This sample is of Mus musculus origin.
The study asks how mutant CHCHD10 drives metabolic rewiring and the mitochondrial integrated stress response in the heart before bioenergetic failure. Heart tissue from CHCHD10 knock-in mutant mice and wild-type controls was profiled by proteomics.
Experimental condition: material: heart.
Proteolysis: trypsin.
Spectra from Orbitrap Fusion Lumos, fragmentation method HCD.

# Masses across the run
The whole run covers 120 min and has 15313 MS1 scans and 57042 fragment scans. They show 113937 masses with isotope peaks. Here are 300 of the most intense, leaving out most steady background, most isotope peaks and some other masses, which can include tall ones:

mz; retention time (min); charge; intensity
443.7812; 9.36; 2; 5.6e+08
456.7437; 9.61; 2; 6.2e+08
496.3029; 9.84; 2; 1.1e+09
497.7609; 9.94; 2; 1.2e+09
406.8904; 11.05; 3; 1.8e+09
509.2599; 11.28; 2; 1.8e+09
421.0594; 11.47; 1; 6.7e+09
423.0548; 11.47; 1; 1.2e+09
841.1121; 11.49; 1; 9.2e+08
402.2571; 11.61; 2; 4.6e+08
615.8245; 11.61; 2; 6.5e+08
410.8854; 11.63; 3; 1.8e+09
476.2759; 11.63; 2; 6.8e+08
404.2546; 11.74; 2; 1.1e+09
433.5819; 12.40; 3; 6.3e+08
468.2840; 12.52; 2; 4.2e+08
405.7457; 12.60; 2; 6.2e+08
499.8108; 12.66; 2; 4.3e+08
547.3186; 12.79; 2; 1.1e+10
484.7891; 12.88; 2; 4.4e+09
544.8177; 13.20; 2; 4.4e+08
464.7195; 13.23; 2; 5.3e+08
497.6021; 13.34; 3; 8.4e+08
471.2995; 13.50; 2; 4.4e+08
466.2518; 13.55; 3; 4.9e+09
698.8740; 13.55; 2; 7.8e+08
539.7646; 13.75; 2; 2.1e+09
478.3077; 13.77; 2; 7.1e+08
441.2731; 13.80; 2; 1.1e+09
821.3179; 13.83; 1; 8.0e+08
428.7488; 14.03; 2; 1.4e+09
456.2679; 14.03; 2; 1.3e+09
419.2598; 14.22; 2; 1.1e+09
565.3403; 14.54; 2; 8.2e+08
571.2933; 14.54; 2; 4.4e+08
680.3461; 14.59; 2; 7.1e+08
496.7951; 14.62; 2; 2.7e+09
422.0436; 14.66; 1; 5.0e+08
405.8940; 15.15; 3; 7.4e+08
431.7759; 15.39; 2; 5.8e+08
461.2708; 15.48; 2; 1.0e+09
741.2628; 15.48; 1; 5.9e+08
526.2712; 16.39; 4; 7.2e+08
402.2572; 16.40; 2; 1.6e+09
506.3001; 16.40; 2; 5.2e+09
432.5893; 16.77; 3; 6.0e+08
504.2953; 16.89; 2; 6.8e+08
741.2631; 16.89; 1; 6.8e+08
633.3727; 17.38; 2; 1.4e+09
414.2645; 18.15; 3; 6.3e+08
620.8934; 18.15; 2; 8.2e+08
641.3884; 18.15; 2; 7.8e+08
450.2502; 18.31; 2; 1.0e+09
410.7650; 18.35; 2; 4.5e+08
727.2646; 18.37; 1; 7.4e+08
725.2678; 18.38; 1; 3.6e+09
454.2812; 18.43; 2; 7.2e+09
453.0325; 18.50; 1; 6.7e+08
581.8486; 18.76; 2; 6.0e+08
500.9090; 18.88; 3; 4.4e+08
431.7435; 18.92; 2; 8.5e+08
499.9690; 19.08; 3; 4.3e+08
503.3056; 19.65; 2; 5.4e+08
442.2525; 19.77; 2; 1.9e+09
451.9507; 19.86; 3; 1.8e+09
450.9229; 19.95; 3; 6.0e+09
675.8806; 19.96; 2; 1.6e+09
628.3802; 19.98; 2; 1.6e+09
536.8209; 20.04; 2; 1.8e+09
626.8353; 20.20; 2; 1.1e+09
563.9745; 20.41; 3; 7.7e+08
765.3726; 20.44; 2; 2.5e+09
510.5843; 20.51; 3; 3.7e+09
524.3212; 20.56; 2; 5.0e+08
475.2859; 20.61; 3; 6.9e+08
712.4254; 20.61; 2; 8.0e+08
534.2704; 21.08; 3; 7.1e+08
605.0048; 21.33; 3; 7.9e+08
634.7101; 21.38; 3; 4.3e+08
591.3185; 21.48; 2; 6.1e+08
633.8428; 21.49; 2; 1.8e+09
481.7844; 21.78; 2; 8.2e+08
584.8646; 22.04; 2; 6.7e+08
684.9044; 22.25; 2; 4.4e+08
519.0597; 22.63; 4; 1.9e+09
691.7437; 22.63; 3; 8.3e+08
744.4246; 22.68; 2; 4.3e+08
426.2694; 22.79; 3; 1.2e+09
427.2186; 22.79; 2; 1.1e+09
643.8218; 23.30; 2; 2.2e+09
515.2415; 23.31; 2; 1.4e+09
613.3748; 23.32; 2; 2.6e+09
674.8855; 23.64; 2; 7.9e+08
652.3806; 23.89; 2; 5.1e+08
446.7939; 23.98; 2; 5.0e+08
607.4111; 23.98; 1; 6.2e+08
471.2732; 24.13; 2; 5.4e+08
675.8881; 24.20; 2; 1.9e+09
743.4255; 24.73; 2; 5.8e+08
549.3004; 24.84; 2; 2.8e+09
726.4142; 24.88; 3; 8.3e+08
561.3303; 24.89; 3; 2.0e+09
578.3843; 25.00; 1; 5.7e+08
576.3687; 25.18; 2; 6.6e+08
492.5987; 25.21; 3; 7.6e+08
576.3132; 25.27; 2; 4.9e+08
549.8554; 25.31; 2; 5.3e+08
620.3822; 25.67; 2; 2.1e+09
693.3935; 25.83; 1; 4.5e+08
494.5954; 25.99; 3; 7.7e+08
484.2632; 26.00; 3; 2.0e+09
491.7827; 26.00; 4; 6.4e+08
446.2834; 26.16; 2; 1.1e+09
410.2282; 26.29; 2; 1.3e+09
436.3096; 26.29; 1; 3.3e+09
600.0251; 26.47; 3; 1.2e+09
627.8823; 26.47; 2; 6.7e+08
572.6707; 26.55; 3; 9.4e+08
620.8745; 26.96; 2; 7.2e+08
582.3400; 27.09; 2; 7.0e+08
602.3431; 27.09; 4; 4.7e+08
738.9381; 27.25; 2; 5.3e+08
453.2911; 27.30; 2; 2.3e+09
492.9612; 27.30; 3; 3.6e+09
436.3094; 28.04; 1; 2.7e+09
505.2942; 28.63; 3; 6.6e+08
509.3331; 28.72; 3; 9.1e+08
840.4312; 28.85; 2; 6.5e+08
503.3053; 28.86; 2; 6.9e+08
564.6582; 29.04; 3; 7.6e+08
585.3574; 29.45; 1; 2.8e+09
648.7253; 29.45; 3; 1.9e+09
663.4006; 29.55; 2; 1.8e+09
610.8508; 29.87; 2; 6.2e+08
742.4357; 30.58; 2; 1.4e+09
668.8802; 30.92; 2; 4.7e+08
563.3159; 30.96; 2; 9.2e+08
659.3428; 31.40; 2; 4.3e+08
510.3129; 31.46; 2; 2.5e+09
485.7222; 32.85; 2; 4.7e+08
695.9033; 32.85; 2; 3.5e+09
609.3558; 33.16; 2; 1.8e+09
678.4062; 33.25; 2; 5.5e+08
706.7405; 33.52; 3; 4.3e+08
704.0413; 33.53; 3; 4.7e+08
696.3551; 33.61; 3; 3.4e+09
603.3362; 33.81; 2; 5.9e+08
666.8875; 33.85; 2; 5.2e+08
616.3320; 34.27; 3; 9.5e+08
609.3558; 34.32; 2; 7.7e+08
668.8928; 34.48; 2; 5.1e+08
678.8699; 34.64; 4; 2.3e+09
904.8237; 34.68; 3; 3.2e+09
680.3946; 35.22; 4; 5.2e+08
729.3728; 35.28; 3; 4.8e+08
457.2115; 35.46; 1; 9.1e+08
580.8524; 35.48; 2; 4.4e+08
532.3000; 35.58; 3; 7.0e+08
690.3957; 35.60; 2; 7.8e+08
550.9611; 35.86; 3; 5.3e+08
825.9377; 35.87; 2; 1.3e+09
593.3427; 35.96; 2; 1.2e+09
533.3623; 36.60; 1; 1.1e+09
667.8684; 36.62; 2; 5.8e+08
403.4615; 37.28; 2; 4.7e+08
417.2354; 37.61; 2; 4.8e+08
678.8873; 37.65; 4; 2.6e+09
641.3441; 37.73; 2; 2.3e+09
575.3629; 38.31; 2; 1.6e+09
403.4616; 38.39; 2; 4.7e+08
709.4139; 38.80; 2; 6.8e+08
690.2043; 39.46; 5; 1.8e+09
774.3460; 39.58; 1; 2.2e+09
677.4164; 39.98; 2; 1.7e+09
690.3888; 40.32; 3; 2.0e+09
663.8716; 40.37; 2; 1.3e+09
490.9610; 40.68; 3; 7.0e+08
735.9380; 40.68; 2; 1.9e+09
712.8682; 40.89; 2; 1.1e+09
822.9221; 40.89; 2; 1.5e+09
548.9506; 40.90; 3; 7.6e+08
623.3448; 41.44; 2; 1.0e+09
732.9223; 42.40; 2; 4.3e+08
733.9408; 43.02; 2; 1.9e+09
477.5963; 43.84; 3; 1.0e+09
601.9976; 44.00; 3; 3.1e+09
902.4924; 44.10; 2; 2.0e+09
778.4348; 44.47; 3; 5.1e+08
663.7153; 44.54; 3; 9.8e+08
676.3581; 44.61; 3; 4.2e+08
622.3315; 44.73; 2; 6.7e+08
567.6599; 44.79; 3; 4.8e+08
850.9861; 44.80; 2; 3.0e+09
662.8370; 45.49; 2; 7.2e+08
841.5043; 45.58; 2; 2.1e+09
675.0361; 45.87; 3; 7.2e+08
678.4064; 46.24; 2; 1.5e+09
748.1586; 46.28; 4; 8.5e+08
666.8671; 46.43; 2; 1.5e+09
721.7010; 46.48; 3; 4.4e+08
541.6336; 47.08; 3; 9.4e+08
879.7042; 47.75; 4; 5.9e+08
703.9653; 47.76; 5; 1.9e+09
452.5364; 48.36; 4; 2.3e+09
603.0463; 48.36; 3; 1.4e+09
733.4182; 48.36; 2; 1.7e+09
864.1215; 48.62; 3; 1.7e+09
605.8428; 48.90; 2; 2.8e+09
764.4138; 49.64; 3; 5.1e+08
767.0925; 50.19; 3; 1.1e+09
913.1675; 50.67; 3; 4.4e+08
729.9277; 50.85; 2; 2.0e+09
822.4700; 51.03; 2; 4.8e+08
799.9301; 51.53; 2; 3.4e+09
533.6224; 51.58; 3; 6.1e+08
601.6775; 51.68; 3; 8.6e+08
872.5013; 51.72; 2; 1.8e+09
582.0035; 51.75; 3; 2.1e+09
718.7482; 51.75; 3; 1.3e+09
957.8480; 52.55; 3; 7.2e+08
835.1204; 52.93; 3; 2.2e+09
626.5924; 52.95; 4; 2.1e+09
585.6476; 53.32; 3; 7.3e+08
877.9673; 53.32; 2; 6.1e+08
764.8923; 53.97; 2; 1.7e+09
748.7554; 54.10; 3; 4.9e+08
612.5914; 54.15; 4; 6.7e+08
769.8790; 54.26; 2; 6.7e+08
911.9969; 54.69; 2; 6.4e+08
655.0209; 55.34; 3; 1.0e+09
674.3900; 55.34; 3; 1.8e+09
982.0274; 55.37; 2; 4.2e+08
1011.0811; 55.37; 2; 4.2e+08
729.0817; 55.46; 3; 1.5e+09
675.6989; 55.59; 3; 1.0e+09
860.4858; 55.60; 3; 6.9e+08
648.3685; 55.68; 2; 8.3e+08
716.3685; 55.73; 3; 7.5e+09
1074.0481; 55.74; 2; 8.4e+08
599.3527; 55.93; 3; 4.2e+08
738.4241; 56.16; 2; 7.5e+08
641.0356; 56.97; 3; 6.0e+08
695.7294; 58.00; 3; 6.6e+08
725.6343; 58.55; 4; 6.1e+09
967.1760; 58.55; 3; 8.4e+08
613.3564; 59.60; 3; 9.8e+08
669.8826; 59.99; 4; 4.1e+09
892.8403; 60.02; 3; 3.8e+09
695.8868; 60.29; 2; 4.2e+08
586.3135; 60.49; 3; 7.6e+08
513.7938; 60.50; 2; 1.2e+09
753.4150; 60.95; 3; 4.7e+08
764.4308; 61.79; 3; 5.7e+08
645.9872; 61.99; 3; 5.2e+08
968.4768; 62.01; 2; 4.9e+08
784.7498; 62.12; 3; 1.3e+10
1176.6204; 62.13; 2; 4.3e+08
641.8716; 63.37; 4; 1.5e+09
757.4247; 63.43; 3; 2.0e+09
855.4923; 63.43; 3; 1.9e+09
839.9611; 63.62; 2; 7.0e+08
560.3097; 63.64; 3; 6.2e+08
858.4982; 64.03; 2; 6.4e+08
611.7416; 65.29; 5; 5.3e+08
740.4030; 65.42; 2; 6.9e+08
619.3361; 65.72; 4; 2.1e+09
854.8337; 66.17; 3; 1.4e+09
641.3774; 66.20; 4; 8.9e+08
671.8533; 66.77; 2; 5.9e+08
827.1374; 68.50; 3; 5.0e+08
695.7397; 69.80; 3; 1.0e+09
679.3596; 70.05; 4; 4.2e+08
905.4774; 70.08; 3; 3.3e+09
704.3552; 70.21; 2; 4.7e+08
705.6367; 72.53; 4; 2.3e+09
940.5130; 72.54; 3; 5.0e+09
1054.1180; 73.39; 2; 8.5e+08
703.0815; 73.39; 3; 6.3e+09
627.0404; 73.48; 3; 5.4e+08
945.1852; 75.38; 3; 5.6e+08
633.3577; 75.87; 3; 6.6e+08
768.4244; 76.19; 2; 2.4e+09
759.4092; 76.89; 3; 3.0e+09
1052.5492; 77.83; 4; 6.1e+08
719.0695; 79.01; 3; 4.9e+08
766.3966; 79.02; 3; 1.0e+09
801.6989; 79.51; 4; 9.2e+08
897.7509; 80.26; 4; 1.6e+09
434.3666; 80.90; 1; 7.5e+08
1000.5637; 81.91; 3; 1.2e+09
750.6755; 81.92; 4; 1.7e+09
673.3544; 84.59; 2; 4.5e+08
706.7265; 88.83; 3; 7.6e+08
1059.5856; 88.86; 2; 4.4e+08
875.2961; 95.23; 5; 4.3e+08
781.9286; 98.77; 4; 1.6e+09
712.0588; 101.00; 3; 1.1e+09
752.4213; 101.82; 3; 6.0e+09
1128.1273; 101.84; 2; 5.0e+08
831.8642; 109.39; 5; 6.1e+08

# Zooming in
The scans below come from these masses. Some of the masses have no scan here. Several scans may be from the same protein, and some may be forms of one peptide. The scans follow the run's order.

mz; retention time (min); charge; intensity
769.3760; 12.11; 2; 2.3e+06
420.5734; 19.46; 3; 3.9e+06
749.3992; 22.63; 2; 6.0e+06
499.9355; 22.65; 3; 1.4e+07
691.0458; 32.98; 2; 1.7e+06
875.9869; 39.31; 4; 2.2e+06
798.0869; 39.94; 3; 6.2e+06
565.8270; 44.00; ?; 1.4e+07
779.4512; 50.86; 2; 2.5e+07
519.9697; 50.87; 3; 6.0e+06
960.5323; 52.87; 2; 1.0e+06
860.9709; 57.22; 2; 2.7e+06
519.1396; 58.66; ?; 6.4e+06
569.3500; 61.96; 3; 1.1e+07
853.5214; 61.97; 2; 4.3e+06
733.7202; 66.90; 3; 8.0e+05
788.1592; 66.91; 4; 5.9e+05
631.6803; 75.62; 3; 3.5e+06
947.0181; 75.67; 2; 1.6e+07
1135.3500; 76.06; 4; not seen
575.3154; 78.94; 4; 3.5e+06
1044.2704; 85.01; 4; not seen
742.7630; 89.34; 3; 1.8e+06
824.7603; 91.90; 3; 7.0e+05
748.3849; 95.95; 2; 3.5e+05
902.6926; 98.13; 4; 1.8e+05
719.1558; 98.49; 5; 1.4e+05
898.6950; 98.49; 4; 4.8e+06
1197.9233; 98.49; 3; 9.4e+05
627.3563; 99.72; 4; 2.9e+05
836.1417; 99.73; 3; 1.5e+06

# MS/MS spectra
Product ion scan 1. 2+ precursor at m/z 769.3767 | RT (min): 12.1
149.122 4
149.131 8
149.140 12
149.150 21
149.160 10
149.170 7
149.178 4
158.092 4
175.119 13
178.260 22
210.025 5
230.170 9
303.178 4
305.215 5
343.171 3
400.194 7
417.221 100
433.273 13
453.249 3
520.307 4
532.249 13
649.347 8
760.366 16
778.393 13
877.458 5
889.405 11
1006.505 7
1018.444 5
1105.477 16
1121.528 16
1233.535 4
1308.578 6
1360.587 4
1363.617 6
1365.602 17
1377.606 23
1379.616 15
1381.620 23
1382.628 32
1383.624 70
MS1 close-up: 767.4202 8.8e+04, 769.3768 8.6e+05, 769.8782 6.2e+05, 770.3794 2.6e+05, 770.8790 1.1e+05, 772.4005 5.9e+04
Candidates, best first: {"(tmtpro)-QSEEVEDGGGAR": "very strong"}
Peaks accounted for: 158.092 = y1-NH3+, 175.119 = y1+, 303.178 = y3+, 305.215 = tag ion, 343.171 = y4-NH3+, 400.194 = y5-NH3+, 417.221 = y5+, 433.273 = b1+, 520.307 = b2+, 532.249 = y6+, 649.347 = b3+, 760.366 = y8+, 778.393 = b4+, 877.458 = b5+, 889.405 = y9+, 1006.505 = b6+, 1018.444 = y10+, 1105.477 = y11+, 1121.528 = b7+

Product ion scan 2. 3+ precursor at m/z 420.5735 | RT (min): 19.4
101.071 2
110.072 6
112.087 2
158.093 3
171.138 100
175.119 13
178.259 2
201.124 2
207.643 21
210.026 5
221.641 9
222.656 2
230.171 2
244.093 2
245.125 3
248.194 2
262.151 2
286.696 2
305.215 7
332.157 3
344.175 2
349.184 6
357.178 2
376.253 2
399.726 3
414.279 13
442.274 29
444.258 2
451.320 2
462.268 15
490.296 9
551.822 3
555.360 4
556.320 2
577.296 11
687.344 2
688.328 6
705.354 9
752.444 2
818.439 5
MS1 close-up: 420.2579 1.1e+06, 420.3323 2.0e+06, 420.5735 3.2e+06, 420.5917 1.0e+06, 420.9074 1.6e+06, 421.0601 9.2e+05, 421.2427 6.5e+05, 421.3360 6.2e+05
Candidates, best first: {"(tmtpro)-HLQDLSSR": "very strong"}
Peaks accounted for: 101.071 = Q immonium, 110.072 = H immonium, 112.087 = R-NH3 immonium, 158.093 = y1-NH3+, 175.119 = y1+, 201.124 = int(LS), 221.641 = b1++, 244.093 = int(QD), 245.125 = y2-NH3+, 262.151 = y2+, 305.215 = tag ion, 332.157 = y3-NH3+, 344.175 = y6-H2O++, 349.184 = y3+, 357.178 = int(LQD), 399.726 = b4++, 414.279 = a1+, 442.274 = b1+, 444.258 = y4-H2O+, 462.268 = y4+, 555.360 = b2+, 577.296 = y5+, 687.344 = y6-H2O+, 688.328 = y6-NH3+, 705.354 = y6+, 818.439 = y7+

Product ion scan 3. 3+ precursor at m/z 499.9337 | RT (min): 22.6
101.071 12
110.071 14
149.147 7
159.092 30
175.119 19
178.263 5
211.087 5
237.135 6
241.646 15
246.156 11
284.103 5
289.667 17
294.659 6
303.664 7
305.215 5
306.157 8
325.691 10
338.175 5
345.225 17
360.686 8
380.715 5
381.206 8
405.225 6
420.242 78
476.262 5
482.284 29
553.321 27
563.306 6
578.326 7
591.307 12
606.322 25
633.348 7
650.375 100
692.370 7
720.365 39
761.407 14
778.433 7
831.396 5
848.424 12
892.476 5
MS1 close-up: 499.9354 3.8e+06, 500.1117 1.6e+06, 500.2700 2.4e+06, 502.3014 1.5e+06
Candidates, best first: {"(tmtpro)-DWNQPAHVAR": "very strong"}
Peaks accounted for: 101.071 = Q immonium, 110.071 = H immonium, 159.092 = W immonium, 175.119 = y1+, 237.135 = int(HV), 241.646 = y4++, 246.156 = y2+, 305.215 = tag ion, 306.157 = int(PAH), 325.691 = y6++, 345.225 = y3+, 381.206 = y7-NH3++, 405.225 = int(PAHV), 420.242 = b1+, 476.262 = int(PAHVA), 482.284 = y4+, 553.321 = y5+, 578.326 = a2+, 606.322 = b2+, 633.348 = y6-NH3+, 650.375 = y6+, 692.370 = a3+, 720.365 = b3+, 761.407 = y7-NH3+, 778.433 = y7+, 831.396 = b4-NH3+, 848.424 = b4+, 892.476 = y8+

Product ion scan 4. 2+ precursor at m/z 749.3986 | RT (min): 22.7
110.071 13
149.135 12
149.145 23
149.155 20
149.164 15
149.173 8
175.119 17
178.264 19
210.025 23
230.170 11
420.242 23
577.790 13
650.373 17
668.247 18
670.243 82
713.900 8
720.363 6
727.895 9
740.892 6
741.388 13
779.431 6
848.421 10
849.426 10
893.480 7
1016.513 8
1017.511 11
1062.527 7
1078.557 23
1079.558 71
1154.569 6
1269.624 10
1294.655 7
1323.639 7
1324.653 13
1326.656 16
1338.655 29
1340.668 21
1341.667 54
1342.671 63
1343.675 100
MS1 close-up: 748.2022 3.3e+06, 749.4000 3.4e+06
Same neutral mass as scan 3, in a different charge state and at about the same time. Recurring here: scan 3's b1+, b3+, b4+, y1+ and y6+.
Candidates, best first: {"(tmtpro)-DWNQPAHVAR": "strong"}
Peaks accounted for: 110.071 = H immonium, 175.119 = y1+, 420.242 = b1+, 650.373 = y6+, 720.363 = b3+, 740.892 = precursor-NH3++, 848.421 = b4+, 849.426 = b4+ isotope, 1016.513 = b6+, 1017.511 = b6+ isotope, 1078.557 = y9+

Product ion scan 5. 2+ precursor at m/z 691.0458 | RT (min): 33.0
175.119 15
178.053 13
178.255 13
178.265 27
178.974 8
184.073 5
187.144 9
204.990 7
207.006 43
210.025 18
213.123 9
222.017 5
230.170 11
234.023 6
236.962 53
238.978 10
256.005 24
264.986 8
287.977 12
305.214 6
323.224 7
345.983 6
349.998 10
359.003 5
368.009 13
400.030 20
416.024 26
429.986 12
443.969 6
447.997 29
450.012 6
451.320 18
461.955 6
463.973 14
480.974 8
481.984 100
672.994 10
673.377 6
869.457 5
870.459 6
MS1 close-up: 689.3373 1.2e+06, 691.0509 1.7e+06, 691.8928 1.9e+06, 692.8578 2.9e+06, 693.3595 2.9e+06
Candidates, best first: unidentified

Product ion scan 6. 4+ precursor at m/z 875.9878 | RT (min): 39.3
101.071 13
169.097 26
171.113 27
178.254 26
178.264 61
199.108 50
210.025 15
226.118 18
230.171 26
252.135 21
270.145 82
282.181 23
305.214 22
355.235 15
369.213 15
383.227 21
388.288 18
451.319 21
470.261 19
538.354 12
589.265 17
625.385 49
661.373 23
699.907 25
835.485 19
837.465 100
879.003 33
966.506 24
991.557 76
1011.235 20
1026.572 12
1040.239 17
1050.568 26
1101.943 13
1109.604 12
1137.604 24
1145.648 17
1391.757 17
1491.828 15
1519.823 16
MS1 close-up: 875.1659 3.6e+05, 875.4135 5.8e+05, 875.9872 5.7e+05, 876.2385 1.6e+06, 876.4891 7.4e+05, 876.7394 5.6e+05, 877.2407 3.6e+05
Candidates, best first: {"TPALSPQRPLTTQQPQSGTLK(tmtpro)EPDSSK(tmtpro)": "very strong"}
Peaks accounted for: 101.071 = Q immonium, 169.097 = int(PA), 171.113 = a2+, 199.108 = b2+, 226.118 = int(PQ), 252.135 = b3-H2O+, 270.145 = b3+, 282.181 = int(PAL), 305.214 = tag ion, 355.235 = a4+, 369.213 = int(PALS), 383.227 = b4+, 451.319 = y1+, 470.261 = b5+, 538.354 = y2+, 625.385 = y3+, 661.373 = y13+++, 699.907 = y7++, 835.485 = y10++, 837.465 = y5+, 879.003 = y11++, 966.506 = y6+, 991.557 = y13++, 1011.235 = y22+++, 1040.239 = y23+++, 1391.757 = b13+, 1491.828 = a14+, 1519.823 = b14+

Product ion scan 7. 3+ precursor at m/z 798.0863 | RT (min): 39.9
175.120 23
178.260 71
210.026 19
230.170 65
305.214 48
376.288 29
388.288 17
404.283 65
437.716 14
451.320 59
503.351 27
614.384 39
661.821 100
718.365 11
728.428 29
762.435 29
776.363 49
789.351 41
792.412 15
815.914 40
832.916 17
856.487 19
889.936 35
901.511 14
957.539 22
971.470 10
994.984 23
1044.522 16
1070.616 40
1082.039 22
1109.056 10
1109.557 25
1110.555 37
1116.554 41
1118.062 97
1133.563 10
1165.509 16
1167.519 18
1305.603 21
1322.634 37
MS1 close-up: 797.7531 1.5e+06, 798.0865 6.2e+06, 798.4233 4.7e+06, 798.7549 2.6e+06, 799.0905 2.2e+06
Candidates, best first: {"(tmtpro)-VVGSDRC(cam)EDITQNYK(tmtpro)": "very strong"}
Peaks accounted for: 305.214 = tag ion, 376.288 = a1+, 404.283 = b1+, 451.320 = y1+, 503.351 = b2+, 614.384 = y2+, 661.821 = b9++, 718.365 = b10++, 728.428 = y3+, 762.435 = b5+, 792.412 = precursor-NH3+++, 815.914 = y10++, 832.916 = b12++, 856.487 = y4+, 889.936 = b13++, 901.511 = b6-NH3+, 957.539 = y5+, 971.470 = b14++, 994.984 = y14++, 1070.616 = y6+, 1305.603 = b9-NH3+, 1322.634 = b9+

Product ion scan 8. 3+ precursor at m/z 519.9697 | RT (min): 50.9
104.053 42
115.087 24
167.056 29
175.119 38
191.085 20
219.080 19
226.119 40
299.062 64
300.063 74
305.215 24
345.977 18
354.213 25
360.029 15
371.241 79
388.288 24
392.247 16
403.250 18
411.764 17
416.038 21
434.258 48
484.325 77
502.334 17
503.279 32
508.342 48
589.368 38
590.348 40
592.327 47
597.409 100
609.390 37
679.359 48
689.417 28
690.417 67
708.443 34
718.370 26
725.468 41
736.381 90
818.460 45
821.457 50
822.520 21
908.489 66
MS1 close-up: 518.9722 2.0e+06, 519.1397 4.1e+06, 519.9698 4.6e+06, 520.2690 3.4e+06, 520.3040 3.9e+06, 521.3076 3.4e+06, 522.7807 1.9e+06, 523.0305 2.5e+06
Candidates, best first: {"(tmtpro)-SEASGPQLLPVR": "very strong"}
Peaks accounted for: 175.119 = y1+, 226.119 = int(PQ), 305.215 = tag ion, 354.213 = y3-NH3+, 371.241 = y3+, 392.247 = b1+, 403.250 = y7-NH3++, 411.764 = y7++, 484.325 = y4+, 503.279 = b2-H2O+, 592.327 = b3+, 597.409 = y5+, 679.359 = b4+, 708.443 = y6-NH3+, 718.370 = b5-H2O+, 725.468 = y6+, 736.381 = b5+, 822.520 = y7+

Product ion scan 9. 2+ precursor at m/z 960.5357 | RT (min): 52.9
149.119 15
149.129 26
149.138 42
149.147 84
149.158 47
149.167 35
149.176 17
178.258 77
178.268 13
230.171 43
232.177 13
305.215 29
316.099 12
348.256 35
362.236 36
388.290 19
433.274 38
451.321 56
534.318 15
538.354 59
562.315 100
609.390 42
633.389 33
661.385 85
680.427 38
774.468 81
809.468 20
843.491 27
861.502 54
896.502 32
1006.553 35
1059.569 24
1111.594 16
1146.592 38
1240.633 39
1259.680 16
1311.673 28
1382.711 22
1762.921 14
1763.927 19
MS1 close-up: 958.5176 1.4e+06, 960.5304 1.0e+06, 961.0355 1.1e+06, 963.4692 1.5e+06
Candidates, best first: {"(tmtpro)-GAEVLSYSEAASK(tmtpro)": "very strong"}
Peaks accounted for: 305.215 = tag ion, 362.236 = b1+, 433.274 = b2+, 451.321 = y1+, 534.318 = a3+, 538.354 = y2+, 562.315 = b3+, 609.390 = y3+, 633.389 = a4+, 661.385 = b4+, 680.427 = y4+, 774.468 = b5+, 809.468 = y5+, 843.491 = b6-H2O+, 861.502 = b6+, 896.502 = y6+, 1006.553 = b7-H2O+, 1059.569 = y7+, 1111.594 = b8+, 1146.592 = y8+, 1240.633 = b9+, 1259.680 = y9+, 1311.673 = b10+, 1382.711 = b11+

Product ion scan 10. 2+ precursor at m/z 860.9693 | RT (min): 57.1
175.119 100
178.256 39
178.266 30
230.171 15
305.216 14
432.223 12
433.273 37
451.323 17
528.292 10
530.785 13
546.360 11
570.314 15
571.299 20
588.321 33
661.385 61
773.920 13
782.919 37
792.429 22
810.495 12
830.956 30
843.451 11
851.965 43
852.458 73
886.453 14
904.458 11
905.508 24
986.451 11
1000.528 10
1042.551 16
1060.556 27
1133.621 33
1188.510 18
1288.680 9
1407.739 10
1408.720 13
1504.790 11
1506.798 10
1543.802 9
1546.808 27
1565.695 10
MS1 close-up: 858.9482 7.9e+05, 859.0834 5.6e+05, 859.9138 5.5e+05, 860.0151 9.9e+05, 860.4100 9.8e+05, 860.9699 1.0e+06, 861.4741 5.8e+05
Candidates, best first: {"(tmtpro)-QLDMILDEQRR": "very strong"}
Peaks accounted for: 175.119 = y1+, 305.216 = tag ion, 433.273 = b1+, 530.785 = y8++, 546.360 = b2+, 570.314 = y4-H2O+, 571.299 = y4-NH3+, 588.321 = y4+, 661.385 = b3+, 773.920 = b10++, 792.429 = b4+, 851.965 = precursor-H2O++, 852.458 = precursor-NH3++, 905.508 = b5+, 1042.551 = y8-H2O+, 1060.556 = y8+, 1133.621 = b7+, 1288.680 = y10+, 1546.808 = b10+

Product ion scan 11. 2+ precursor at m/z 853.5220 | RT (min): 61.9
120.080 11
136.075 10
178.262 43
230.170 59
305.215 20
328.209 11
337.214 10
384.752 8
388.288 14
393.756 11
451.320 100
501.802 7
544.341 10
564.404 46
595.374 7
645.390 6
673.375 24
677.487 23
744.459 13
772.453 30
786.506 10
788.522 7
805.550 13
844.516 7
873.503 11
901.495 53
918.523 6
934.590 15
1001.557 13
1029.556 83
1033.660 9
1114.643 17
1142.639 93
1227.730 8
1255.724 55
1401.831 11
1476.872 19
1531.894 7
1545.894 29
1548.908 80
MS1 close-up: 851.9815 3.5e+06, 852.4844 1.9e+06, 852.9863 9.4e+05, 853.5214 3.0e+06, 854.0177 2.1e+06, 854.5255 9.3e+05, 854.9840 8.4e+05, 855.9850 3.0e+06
Candidates, best first: {"(tmtpro)-EPAGLEQILK(tmtpro)": "very strong"}
Peaks accounted for: 305.215 = tag ion, 451.320 = y1+, 544.341 = y7-NH3++, 564.404 = y2+, 677.487 = y3+, 744.459 = a5+, 772.453 = b5+, 788.522 = y4-NH3+, 805.550 = y4+, 844.516 = precursor-H2O++, 873.503 = a6+, 901.495 = b6+, 934.590 = y5+, 1001.557 = a7+, 1029.556 = b7+, 1114.643 = a8+, 1142.639 = b8+, 1227.730 = a9+, 1255.724 = b9+

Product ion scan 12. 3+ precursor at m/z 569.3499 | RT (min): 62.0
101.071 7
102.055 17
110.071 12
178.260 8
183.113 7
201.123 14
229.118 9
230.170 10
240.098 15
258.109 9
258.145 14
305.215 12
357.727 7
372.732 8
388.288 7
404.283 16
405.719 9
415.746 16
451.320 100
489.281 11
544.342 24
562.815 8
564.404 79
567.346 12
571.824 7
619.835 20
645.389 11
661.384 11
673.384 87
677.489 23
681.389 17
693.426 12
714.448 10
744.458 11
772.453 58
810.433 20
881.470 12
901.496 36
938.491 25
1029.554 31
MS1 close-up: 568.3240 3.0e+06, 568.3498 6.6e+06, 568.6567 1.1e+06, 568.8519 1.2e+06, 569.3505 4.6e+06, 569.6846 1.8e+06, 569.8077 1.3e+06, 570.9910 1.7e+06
Same neutral mass as scan 11, at another charge and at about the same time. The peaks in common include that scan's b5+, b6+, b7+, y1+, y2+ and y3+.
Candidates, best first: {"(tmtpro)-EPAGLEQILK(tmtpro)": "very strong"}
Peaks accounted for: 101.071 = Q immonium, 102.055 = E immonium, 240.098 = int(EQ-H2O), 258.109 = int(EQ), 305.215 = tag ion, 451.320 = y1+, 544.342 = y7-NH3++, 564.404 = y2+, 677.489 = y3+, 744.458 = a5+, 772.453 = b5+, 901.496 = b6+, 1029.554 = b7+

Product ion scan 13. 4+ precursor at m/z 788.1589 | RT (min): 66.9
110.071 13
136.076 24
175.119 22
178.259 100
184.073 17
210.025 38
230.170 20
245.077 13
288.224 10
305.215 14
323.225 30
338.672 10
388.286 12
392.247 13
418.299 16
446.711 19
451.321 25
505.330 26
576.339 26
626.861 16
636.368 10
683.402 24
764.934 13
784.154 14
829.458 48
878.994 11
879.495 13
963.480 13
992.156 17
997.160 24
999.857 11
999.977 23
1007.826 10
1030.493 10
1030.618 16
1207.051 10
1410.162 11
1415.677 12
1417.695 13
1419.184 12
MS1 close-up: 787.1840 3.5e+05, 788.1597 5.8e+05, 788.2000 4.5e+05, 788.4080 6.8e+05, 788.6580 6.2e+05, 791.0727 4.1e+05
Candidates, best first: {"(tmtpro)-K(tmtpro)NNADTLYEVVC(cam)LESESERER": "very strong"}
Peaks accounted for: 136.076 = Y immonium, 175.119 = y1+, 305.215 = tag ion, 338.672 = y5++, 446.711 = y7++, 576.339 = b5++, 626.861 = b6++, 683.402 = b7++, 764.934 = b8++, 829.458 = b9++, 878.994 = b10++, 879.495 = b10++ isotope, 999.977 = y16++, 1207.051 = y20++

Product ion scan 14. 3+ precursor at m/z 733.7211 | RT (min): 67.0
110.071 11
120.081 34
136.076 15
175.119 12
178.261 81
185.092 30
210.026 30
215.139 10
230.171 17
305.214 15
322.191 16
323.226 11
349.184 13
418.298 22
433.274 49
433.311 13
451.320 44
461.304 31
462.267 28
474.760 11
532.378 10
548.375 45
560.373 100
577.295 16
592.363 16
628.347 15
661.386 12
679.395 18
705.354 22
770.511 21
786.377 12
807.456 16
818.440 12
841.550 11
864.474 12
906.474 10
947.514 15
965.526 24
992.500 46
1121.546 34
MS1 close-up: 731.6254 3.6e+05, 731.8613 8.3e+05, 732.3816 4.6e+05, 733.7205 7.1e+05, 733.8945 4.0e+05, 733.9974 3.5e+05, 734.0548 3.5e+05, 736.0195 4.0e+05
Candidates, best first: {"(tmtpro)-LSSSQGTIESSLQDISSR": "very strong"}
Peaks accounted for: 175.119 = y1+, 305.214 = tag ion, 349.184 = y3+, 418.298 = b1+, 462.267 = y4+, 577.295 = y5+, 592.363 = b3+, 661.386 = b4-H2O+, 679.395 = b4+, 705.354 = y6+, 807.456 = b5+, 818.440 = y7+, 864.474 = b6+, 947.514 = b7-H2O+, 965.526 = b7+, 992.500 = y9+, 1121.546 = y10+

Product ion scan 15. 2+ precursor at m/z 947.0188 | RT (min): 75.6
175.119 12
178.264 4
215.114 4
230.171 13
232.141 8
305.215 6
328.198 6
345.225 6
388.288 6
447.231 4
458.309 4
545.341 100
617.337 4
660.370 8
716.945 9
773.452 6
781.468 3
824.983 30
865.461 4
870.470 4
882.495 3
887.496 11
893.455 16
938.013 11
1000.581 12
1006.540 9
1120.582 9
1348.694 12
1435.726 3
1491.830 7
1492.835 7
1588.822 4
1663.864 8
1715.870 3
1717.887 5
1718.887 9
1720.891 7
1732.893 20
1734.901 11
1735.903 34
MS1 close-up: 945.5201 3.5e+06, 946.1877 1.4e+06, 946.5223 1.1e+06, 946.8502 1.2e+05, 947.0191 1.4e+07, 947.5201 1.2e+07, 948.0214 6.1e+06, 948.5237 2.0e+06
Candidates, best first: {"(ac)-SDSEK(tmtpro)LNLDSIIGR": "very strong"}
Peaks accounted for: 175.119 = y1+, 215.114 = y2-NH3+, 232.141 = y2+, 305.215 = tag ion, 328.198 = y3-NH3+, 345.225 = y3+, 458.309 = y4+, 545.341 = y5+, 617.337 = b8++, 660.370 = y6+, 716.945 = y10++, 773.452 = y7+, 781.468 = y11++, 824.983 = y12++, 865.461 = a5+, 870.470 = y8-NH3+, 882.495 = y13++, 887.496 = y8+, 893.455 = b5+, 938.013 = precursor-H2O++, 1000.581 = y9+, 1006.540 = b6+, 1120.582 = b7+, 1348.694 = b9+, 1435.726 = b10+

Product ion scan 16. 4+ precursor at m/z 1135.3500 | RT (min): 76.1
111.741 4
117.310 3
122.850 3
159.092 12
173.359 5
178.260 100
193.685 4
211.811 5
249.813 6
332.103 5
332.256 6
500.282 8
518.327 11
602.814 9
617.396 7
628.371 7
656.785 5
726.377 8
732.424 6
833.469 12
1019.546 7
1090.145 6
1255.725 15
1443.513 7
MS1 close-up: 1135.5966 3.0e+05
Candidates, best first: {"(tmtpro)-NVVDTWNASEQESVFQSPEPWK(tmtpro)DPK(tmtpro)PEPVER via the M+1 peak": "strong"}
Peaks accounted for: 159.092 = W immonium, 500.282 = y4+, 518.327 = b2+, 617.396 = b3+, 628.371 = y8++, 726.377 = y6+, 732.424 = b4+, 833.469 = b5+, 1019.546 = b6+, 1255.725 = y8+

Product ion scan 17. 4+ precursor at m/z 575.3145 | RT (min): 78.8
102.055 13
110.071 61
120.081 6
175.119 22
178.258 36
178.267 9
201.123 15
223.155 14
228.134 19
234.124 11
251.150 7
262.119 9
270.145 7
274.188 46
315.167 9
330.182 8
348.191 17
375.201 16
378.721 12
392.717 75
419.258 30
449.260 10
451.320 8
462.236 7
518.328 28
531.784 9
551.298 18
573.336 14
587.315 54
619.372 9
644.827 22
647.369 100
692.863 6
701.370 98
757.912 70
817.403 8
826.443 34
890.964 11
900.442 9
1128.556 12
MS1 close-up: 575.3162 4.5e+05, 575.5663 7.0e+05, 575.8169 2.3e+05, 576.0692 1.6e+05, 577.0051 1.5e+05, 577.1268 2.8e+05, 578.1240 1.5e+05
Candidates, best first: {"(tmtpro)-NVEHIIDSLRDEGIEVR": "very strong"}
Peaks accounted for: 102.055 = E immonium, 110.071 = H immonium, 175.119 = y1+, 201.123 = int(SL), 223.155 = int(HI-CO), 251.150 = int(HI), 274.188 = y2+, 392.717 = b4++, 419.258 = b1+, 449.260 = b5++, 518.328 = b2+, 551.298 = y14+++, 573.336 = y5+, 587.315 = y10++, 619.372 = a3+, 644.827 = y11++, 647.369 = b3+, 692.863 = y12-NH3++, 701.370 = y12++, 757.912 = y13++, 817.403 = y7+, 826.443 = y14++, 890.964 = y15++

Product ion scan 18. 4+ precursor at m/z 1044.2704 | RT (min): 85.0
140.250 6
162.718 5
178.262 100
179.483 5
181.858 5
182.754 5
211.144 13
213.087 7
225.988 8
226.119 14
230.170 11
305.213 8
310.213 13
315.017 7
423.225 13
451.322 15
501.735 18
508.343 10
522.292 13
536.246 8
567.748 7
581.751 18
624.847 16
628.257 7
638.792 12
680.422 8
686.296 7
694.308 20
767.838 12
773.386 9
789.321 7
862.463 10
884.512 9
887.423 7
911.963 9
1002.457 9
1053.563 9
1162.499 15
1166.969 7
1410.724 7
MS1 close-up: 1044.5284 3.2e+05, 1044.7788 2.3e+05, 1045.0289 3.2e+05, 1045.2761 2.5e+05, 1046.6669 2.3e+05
Candidates, best first: {"(tmtpro)-AHMEDNC(cam)PQFLAPDPLVIPMNHETEVTFQGK(tmtpro)": "strong"}
Peaks accounted for: 305.213 = tag ion, 310.213 = int(PLV), 423.225 = int(PDPL), 451.322 = y1+, 501.735 = b6++, 508.343 = y2+, 522.292 = int(PDPLV), 581.751 = b7++, 694.308 = b9++, 767.838 = b10++, 773.386 = b4+, 884.512 = y5+, 1002.457 = b6+, 1162.499 = b7+

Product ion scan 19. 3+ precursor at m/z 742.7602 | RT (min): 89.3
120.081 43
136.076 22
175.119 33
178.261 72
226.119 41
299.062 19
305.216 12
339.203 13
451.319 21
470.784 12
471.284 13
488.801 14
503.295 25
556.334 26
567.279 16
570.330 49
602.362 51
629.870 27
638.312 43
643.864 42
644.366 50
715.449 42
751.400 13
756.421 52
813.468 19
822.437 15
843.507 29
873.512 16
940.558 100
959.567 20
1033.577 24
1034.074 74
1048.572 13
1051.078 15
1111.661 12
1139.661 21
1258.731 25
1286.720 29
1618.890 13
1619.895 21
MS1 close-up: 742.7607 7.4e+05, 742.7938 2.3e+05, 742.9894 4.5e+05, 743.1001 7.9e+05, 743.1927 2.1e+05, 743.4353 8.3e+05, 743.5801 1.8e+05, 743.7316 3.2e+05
Candidates, best first: {"(tmtpro)-FRPSIAYFPQIVSVAAR": "very strong"}
Peaks accounted for: 120.081 = F immonium, 136.076 = Y immonium, 175.119 = y1+, 226.119 = int(PQ), 305.216 = tag ion, 339.203 = int(PQI), 470.784 = y9++, 471.284 = y9++ isotope, 488.801 = b6++, 503.295 = y5+, 570.330 = b7++, 602.362 = y6+, 643.864 = b8++, 644.366 = b8++ isotope, 715.449 = y7+, 756.421 = b10++, 843.507 = y8+, 940.558 = y9+, 959.567 = b6-NH3+, 1111.661 = a7+, 1139.661 = b7+, 1258.731 = a8+, 1286.720 = b8+, 1618.890 = y15+, 1619.895 = y15+ isotope

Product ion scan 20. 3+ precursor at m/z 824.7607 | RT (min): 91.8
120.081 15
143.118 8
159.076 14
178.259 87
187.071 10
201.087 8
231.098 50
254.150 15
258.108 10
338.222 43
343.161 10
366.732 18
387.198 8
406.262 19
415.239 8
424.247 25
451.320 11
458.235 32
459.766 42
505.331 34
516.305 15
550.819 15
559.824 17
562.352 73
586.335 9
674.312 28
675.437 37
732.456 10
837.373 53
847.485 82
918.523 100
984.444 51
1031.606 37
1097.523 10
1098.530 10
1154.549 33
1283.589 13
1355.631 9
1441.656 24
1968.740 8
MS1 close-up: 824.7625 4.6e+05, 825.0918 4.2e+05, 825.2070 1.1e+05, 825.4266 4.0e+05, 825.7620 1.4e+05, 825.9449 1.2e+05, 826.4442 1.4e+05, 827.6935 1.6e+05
Candidates, best first: {"(tmtpro)-TVGLGDAISAEGLFYSEARPD": "very strong"}
Peaks accounted for: 120.081 = F immonium, 159.076 = int(SA), 187.071 = int(DA), 201.087 = int(AE), 231.098 = y2+, 258.108 = int(AEG), 343.161 = int(GLGD), 387.198 = y3+, 406.262 = b1+, 458.235 = y4+, 505.331 = b2+, 562.352 = b3+, 674.312 = y6+, 675.437 = b4+, 732.456 = b5+, 837.373 = y7+, 847.485 = b6+, 918.523 = b7+, 984.444 = y8+, 1031.606 = b8+, 1097.523 = y9+, 1098.530 = y9+ isotope, 1154.549 = y10+, 1283.589 = y11+, 1441.656 = y13+

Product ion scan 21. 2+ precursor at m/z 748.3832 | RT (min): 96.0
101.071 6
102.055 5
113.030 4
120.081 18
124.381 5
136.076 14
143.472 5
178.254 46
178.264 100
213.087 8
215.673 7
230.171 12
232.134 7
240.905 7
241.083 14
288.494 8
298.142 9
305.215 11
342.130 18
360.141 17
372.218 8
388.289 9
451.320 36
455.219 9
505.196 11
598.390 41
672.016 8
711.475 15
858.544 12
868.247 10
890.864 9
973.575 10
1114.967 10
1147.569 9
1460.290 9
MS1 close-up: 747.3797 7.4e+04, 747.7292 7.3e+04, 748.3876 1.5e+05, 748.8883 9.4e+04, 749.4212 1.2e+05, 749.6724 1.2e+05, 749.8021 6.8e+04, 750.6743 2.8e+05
Candidates, best first: {"(ac)-SETYDFLFK(tmtpro)": "strong"}
Peaks accounted for: 102.055 = a1+, 120.081 = F immonium, 136.076 = Y immonium, 241.083 = b2-H2O+, 305.215 = tag ion, 342.130 = b3-H2O+, 360.141 = b3+, 451.320 = y1+, 505.196 = b4-H2O+, 598.390 = y2+, 711.475 = y3+, 858.544 = y4+, 973.575 = y5+

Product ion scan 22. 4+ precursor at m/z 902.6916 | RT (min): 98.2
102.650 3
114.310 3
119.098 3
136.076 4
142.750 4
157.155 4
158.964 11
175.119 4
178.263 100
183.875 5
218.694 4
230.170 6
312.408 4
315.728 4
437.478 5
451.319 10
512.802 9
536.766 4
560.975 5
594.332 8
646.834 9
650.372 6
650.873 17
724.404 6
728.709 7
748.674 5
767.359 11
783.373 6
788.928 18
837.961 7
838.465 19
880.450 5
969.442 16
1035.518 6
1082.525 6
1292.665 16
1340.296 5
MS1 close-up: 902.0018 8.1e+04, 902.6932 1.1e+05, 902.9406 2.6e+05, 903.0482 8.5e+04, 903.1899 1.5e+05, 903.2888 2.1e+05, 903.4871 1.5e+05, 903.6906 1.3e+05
Candidates, best first: {"(tmtpro)-DGK(tmtpro)DYIFEVM(ox)DC(cam)SMPLIGEHQVEDR": "weak", "(tmtpro)-DGK(tmtpro)DYIFEVMDC(cam)SM(ox)PLIGEHQVEDR": "weak"}
The site of the modification is ambiguous.
Peaks accounted for, taking the likeliest candidate: 136.076 = Y immonium, 175.119 = y1+, 512.802 = b4++, 594.332 = b5++, 646.834 = y11++, 650.873 = b6++, 724.404 = b7++, 783.373 = y6+, 788.928 = b8++, 838.465 = b9++, 969.442 = y8+, 1082.525 = y9+, 1292.665 = y11+

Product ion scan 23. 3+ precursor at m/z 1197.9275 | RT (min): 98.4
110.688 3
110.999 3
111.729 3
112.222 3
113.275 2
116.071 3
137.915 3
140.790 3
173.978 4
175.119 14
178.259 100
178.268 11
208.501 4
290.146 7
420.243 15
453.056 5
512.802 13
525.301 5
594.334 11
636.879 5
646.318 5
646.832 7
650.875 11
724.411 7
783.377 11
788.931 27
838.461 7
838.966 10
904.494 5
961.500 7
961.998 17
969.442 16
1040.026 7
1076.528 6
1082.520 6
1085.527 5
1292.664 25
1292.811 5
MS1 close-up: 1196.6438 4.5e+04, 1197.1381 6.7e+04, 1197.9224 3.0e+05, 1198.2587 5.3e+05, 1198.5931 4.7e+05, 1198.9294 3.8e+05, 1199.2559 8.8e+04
Candidates, best first: {"(tmtpro)-DGK(tmtpro)DYIFEVMDC(cam)SMPLIGEHQVEDR": "strong"}
Peaks accounted for: 175.119 = y1+, 290.146 = y2+, 420.243 = b1+, 512.802 = b4++, 594.334 = b5++, 646.318 = y5+, 646.832 = y11++, 650.875 = b6++, 724.411 = b7++, 783.377 = y6+, 788.931 = b8++, 838.461 = b9++, 838.966 = b9++ isotope, 961.500 = b11++, 969.442 = y8+, 1082.520 = y9+, 1292.664 = y11+

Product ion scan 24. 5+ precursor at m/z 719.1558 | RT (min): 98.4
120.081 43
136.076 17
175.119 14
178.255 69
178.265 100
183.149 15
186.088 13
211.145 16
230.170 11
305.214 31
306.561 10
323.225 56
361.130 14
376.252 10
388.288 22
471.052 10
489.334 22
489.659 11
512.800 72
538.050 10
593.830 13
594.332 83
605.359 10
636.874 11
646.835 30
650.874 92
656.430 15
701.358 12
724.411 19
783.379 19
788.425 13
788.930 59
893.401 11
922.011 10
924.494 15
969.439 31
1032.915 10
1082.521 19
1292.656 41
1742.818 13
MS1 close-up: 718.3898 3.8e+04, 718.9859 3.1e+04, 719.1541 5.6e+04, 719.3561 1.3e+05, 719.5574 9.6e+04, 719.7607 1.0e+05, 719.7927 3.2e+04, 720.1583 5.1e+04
Same neutral mass as scan 23, at another charge and at about the same time. Recurring here: that scan's b7++, b8++, y1+, y6+, y8+, y9+, y11+ and y11++.
Candidates, best first: {"(tmtpro)-DGK(tmtpro)DYIFEVMDC(cam)SMPLIGEHQVEDR": "strong"}
Peaks accounted for: 120.081 = F immonium, 136.076 = Y immonium, 175.119 = y1+, 183.149 = int(PL-CO), 211.145 = int(PL), 305.214 = tag ion, 512.800 = b4++, 594.332 = b5++, 605.359 = int(GK(tmtpro)D), 646.835 = y11++, 650.874 = b6++, 724.411 = b7++, 783.379 = y6+, 788.930 = b8++, 893.401 = y15++, 969.439 = y8+, 1082.521 = y9+, 1292.656 = y11+

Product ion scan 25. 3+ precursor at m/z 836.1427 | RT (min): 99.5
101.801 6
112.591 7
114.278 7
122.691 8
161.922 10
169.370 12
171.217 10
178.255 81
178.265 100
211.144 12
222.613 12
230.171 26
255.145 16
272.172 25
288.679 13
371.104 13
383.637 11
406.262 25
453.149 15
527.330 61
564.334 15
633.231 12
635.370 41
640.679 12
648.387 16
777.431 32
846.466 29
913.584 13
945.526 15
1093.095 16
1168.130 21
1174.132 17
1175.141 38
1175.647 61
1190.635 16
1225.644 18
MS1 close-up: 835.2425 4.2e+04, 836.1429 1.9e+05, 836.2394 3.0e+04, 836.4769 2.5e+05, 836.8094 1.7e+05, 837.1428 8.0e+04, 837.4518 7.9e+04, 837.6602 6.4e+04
Candidates, best first: {"(tmtpro)-TLEELANDIK(tmtpro)EDAIAPR": "strong"}
Peaks accounted for: 255.145 = y2-NH3+, 272.172 = y2+, 406.262 = b1+, 527.330 = y5+, 648.387 = b3+, 777.431 = b4+

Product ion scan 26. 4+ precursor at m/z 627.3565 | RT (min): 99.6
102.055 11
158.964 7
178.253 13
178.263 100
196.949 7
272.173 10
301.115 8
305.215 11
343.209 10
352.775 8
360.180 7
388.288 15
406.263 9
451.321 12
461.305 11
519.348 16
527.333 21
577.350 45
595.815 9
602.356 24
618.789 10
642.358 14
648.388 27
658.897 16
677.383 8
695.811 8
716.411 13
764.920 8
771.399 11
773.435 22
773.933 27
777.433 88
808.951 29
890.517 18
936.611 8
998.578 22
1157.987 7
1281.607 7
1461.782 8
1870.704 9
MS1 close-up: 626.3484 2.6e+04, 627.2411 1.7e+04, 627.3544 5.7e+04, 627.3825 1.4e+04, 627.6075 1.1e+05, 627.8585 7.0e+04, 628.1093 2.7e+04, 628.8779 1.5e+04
Same neutral mass as scan 25, in a different charge state and at about the same time. Recurring here: scan 25's b1+, b3+, b4+, y2+ and y5+.
Candidates, best first: {"(tmtpro)-TLEELANDIK(tmtpro)EDAIAPR": "very strong"}
Peaks accounted for: 102.055 = E immonium, 272.173 = y2+, 301.115 = int(AND), 305.215 = tag ion, 343.209 = y3+, 406.263 = b1+, 519.348 = b2+, 527.333 = y5+, 602.356 = y8++, 642.358 = y6+, 648.388 = b3+, 658.897 = y9++, 677.383 = int(K(tmtpro)ED), 716.411 = y10++, 764.920 = y11-NH3++, 771.399 = y7+, 773.435 = y11++, 773.933 = y11++ isotope, 777.433 = b4+, 808.951 = y12++, 890.517 = b5+

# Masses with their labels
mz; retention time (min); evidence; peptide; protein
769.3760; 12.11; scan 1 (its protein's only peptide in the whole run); (tmtpro)-QSEEVEDGGGAR; Acsl6 (rests on one peptide)
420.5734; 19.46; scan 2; (tmtpro)-HLQDLSSR; Lrpap1
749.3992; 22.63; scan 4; (tmtpro)-DWNQPAHVAR; Epb42
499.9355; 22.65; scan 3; (tmtpro)-DWNQPAHVAR; Epb42
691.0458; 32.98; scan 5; no label; -
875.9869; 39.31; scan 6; TPALSPQRPLTTQQPQSGTLK(tmtpro)EPDSSK(tmtpro); Syn2
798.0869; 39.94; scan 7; (tmtpro)-VVGSDRC(cam)EDITQNYK(tmtpro); Epb42
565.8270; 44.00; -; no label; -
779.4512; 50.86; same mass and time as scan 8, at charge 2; (tmtpro)-SEASGPQLLPVR; Nadk2
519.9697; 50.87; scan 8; (tmtpro)-SEASGPQLLPVR; Nadk2
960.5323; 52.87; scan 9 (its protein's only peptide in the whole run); (tmtpro)-GAEVLSYSEAASK(tmtpro); Steap4 (rests on one peptide)
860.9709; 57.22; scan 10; (tmtpro)-QLDMILDEQRR; Lman1
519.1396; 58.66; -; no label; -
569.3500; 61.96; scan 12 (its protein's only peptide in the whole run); (tmtpro)-EPAGLEQILK(tmtpro); Ipo4 (rests on one peptide)
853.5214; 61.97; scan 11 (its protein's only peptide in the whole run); (tmtpro)-EPAGLEQILK(tmtpro); Ipo4 (rests on one peptide)
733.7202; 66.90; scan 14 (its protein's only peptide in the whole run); (tmtpro)-LSSSQGTIESSLQDISSR; Tbk1 (rests on one peptide)
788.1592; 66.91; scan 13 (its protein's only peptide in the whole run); (tmtpro)-K(tmtpro)NNADTLYEVVC(cam)LESESERER; Rabgap1 (rests on one peptide)
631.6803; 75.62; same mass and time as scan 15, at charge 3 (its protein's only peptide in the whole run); (ac)-SDSEK(tmtpro)LNLDSIIGR; Ppp1ca (rests on one peptide)
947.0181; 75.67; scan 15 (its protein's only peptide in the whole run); (ac)-SDSEK(tmtpro)LNLDSIIGR; Ppp1ca (rests on one peptide)
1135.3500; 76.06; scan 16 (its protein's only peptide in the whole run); (tmtpro)-NVVDTWNASEQESVFQSPEPWK(tmtpro)DPK(tmtpro)PEPVER via the M+1 peak; Prune2 (rests on one peptide)
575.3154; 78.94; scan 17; (tmtpro)-NVEHIIDSLRDEGIEVR; Nadk2
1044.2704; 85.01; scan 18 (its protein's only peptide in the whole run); (tmtpro)-AHMEDNC(cam)PQFLAPDPLVIPMNHETEVTFQGK(tmtpro); Plxnb2 (rests on one peptide)
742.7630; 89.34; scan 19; (tmtpro)-FRPSIAYFPQIVSVAAR; Isoc2a
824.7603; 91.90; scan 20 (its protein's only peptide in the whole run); (tmtpro)-TVGLGDAISAEGLFYSEARPD; Adpgk (rests on one peptide)
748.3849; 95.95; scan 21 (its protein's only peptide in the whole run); (ac)-SETYDFLFK(tmtpro); Rab4a (rests on one peptide)
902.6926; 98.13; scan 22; (tmtpro)-DGK(tmtpro)DYIFEVM(ox)DC(cam)SMPLIGEHQVEDR (site uncertain); Syn2
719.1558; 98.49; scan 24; (tmtpro)-DGK(tmtpro)DYIFEVMDC(cam)SMPLIGEHQVEDR; Syn2
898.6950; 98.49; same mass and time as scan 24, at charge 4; (tmtpro)-DGK(tmtpro)DYIFEVMDC(cam)SMPLIGEHQVEDR; Syn2
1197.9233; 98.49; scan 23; (tmtpro)-DGK(tmtpro)DYIFEVMDC(cam)SMPLIGEHQVEDR; Syn2
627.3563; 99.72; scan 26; (tmtpro)-TLEELANDIK(tmtpro)EDAIAPR; Esam
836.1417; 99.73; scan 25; (tmtpro)-TLEELANDIK(tmtpro)EDAIAPR; Esam

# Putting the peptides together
- Scans 3, 4 and 7: 2 peptides of Protein 4.2 (Epb42, P49222). These scans cover residues 204-213 and 422-436 of its 691 residues.
- Scans 6, 22, 23 and 24: 2 peptides of Synapsin-2 (Syn2, Q64332). These scans cover residues 380-404 and 422-448 of its 586 residues.
- Scans 8 and 17: 2 peptides of NAD kinase 2, mitochondrial (Nadk2, Q8C5H8). These scans cover residues 109-125 and 250-261 of its 452 residues.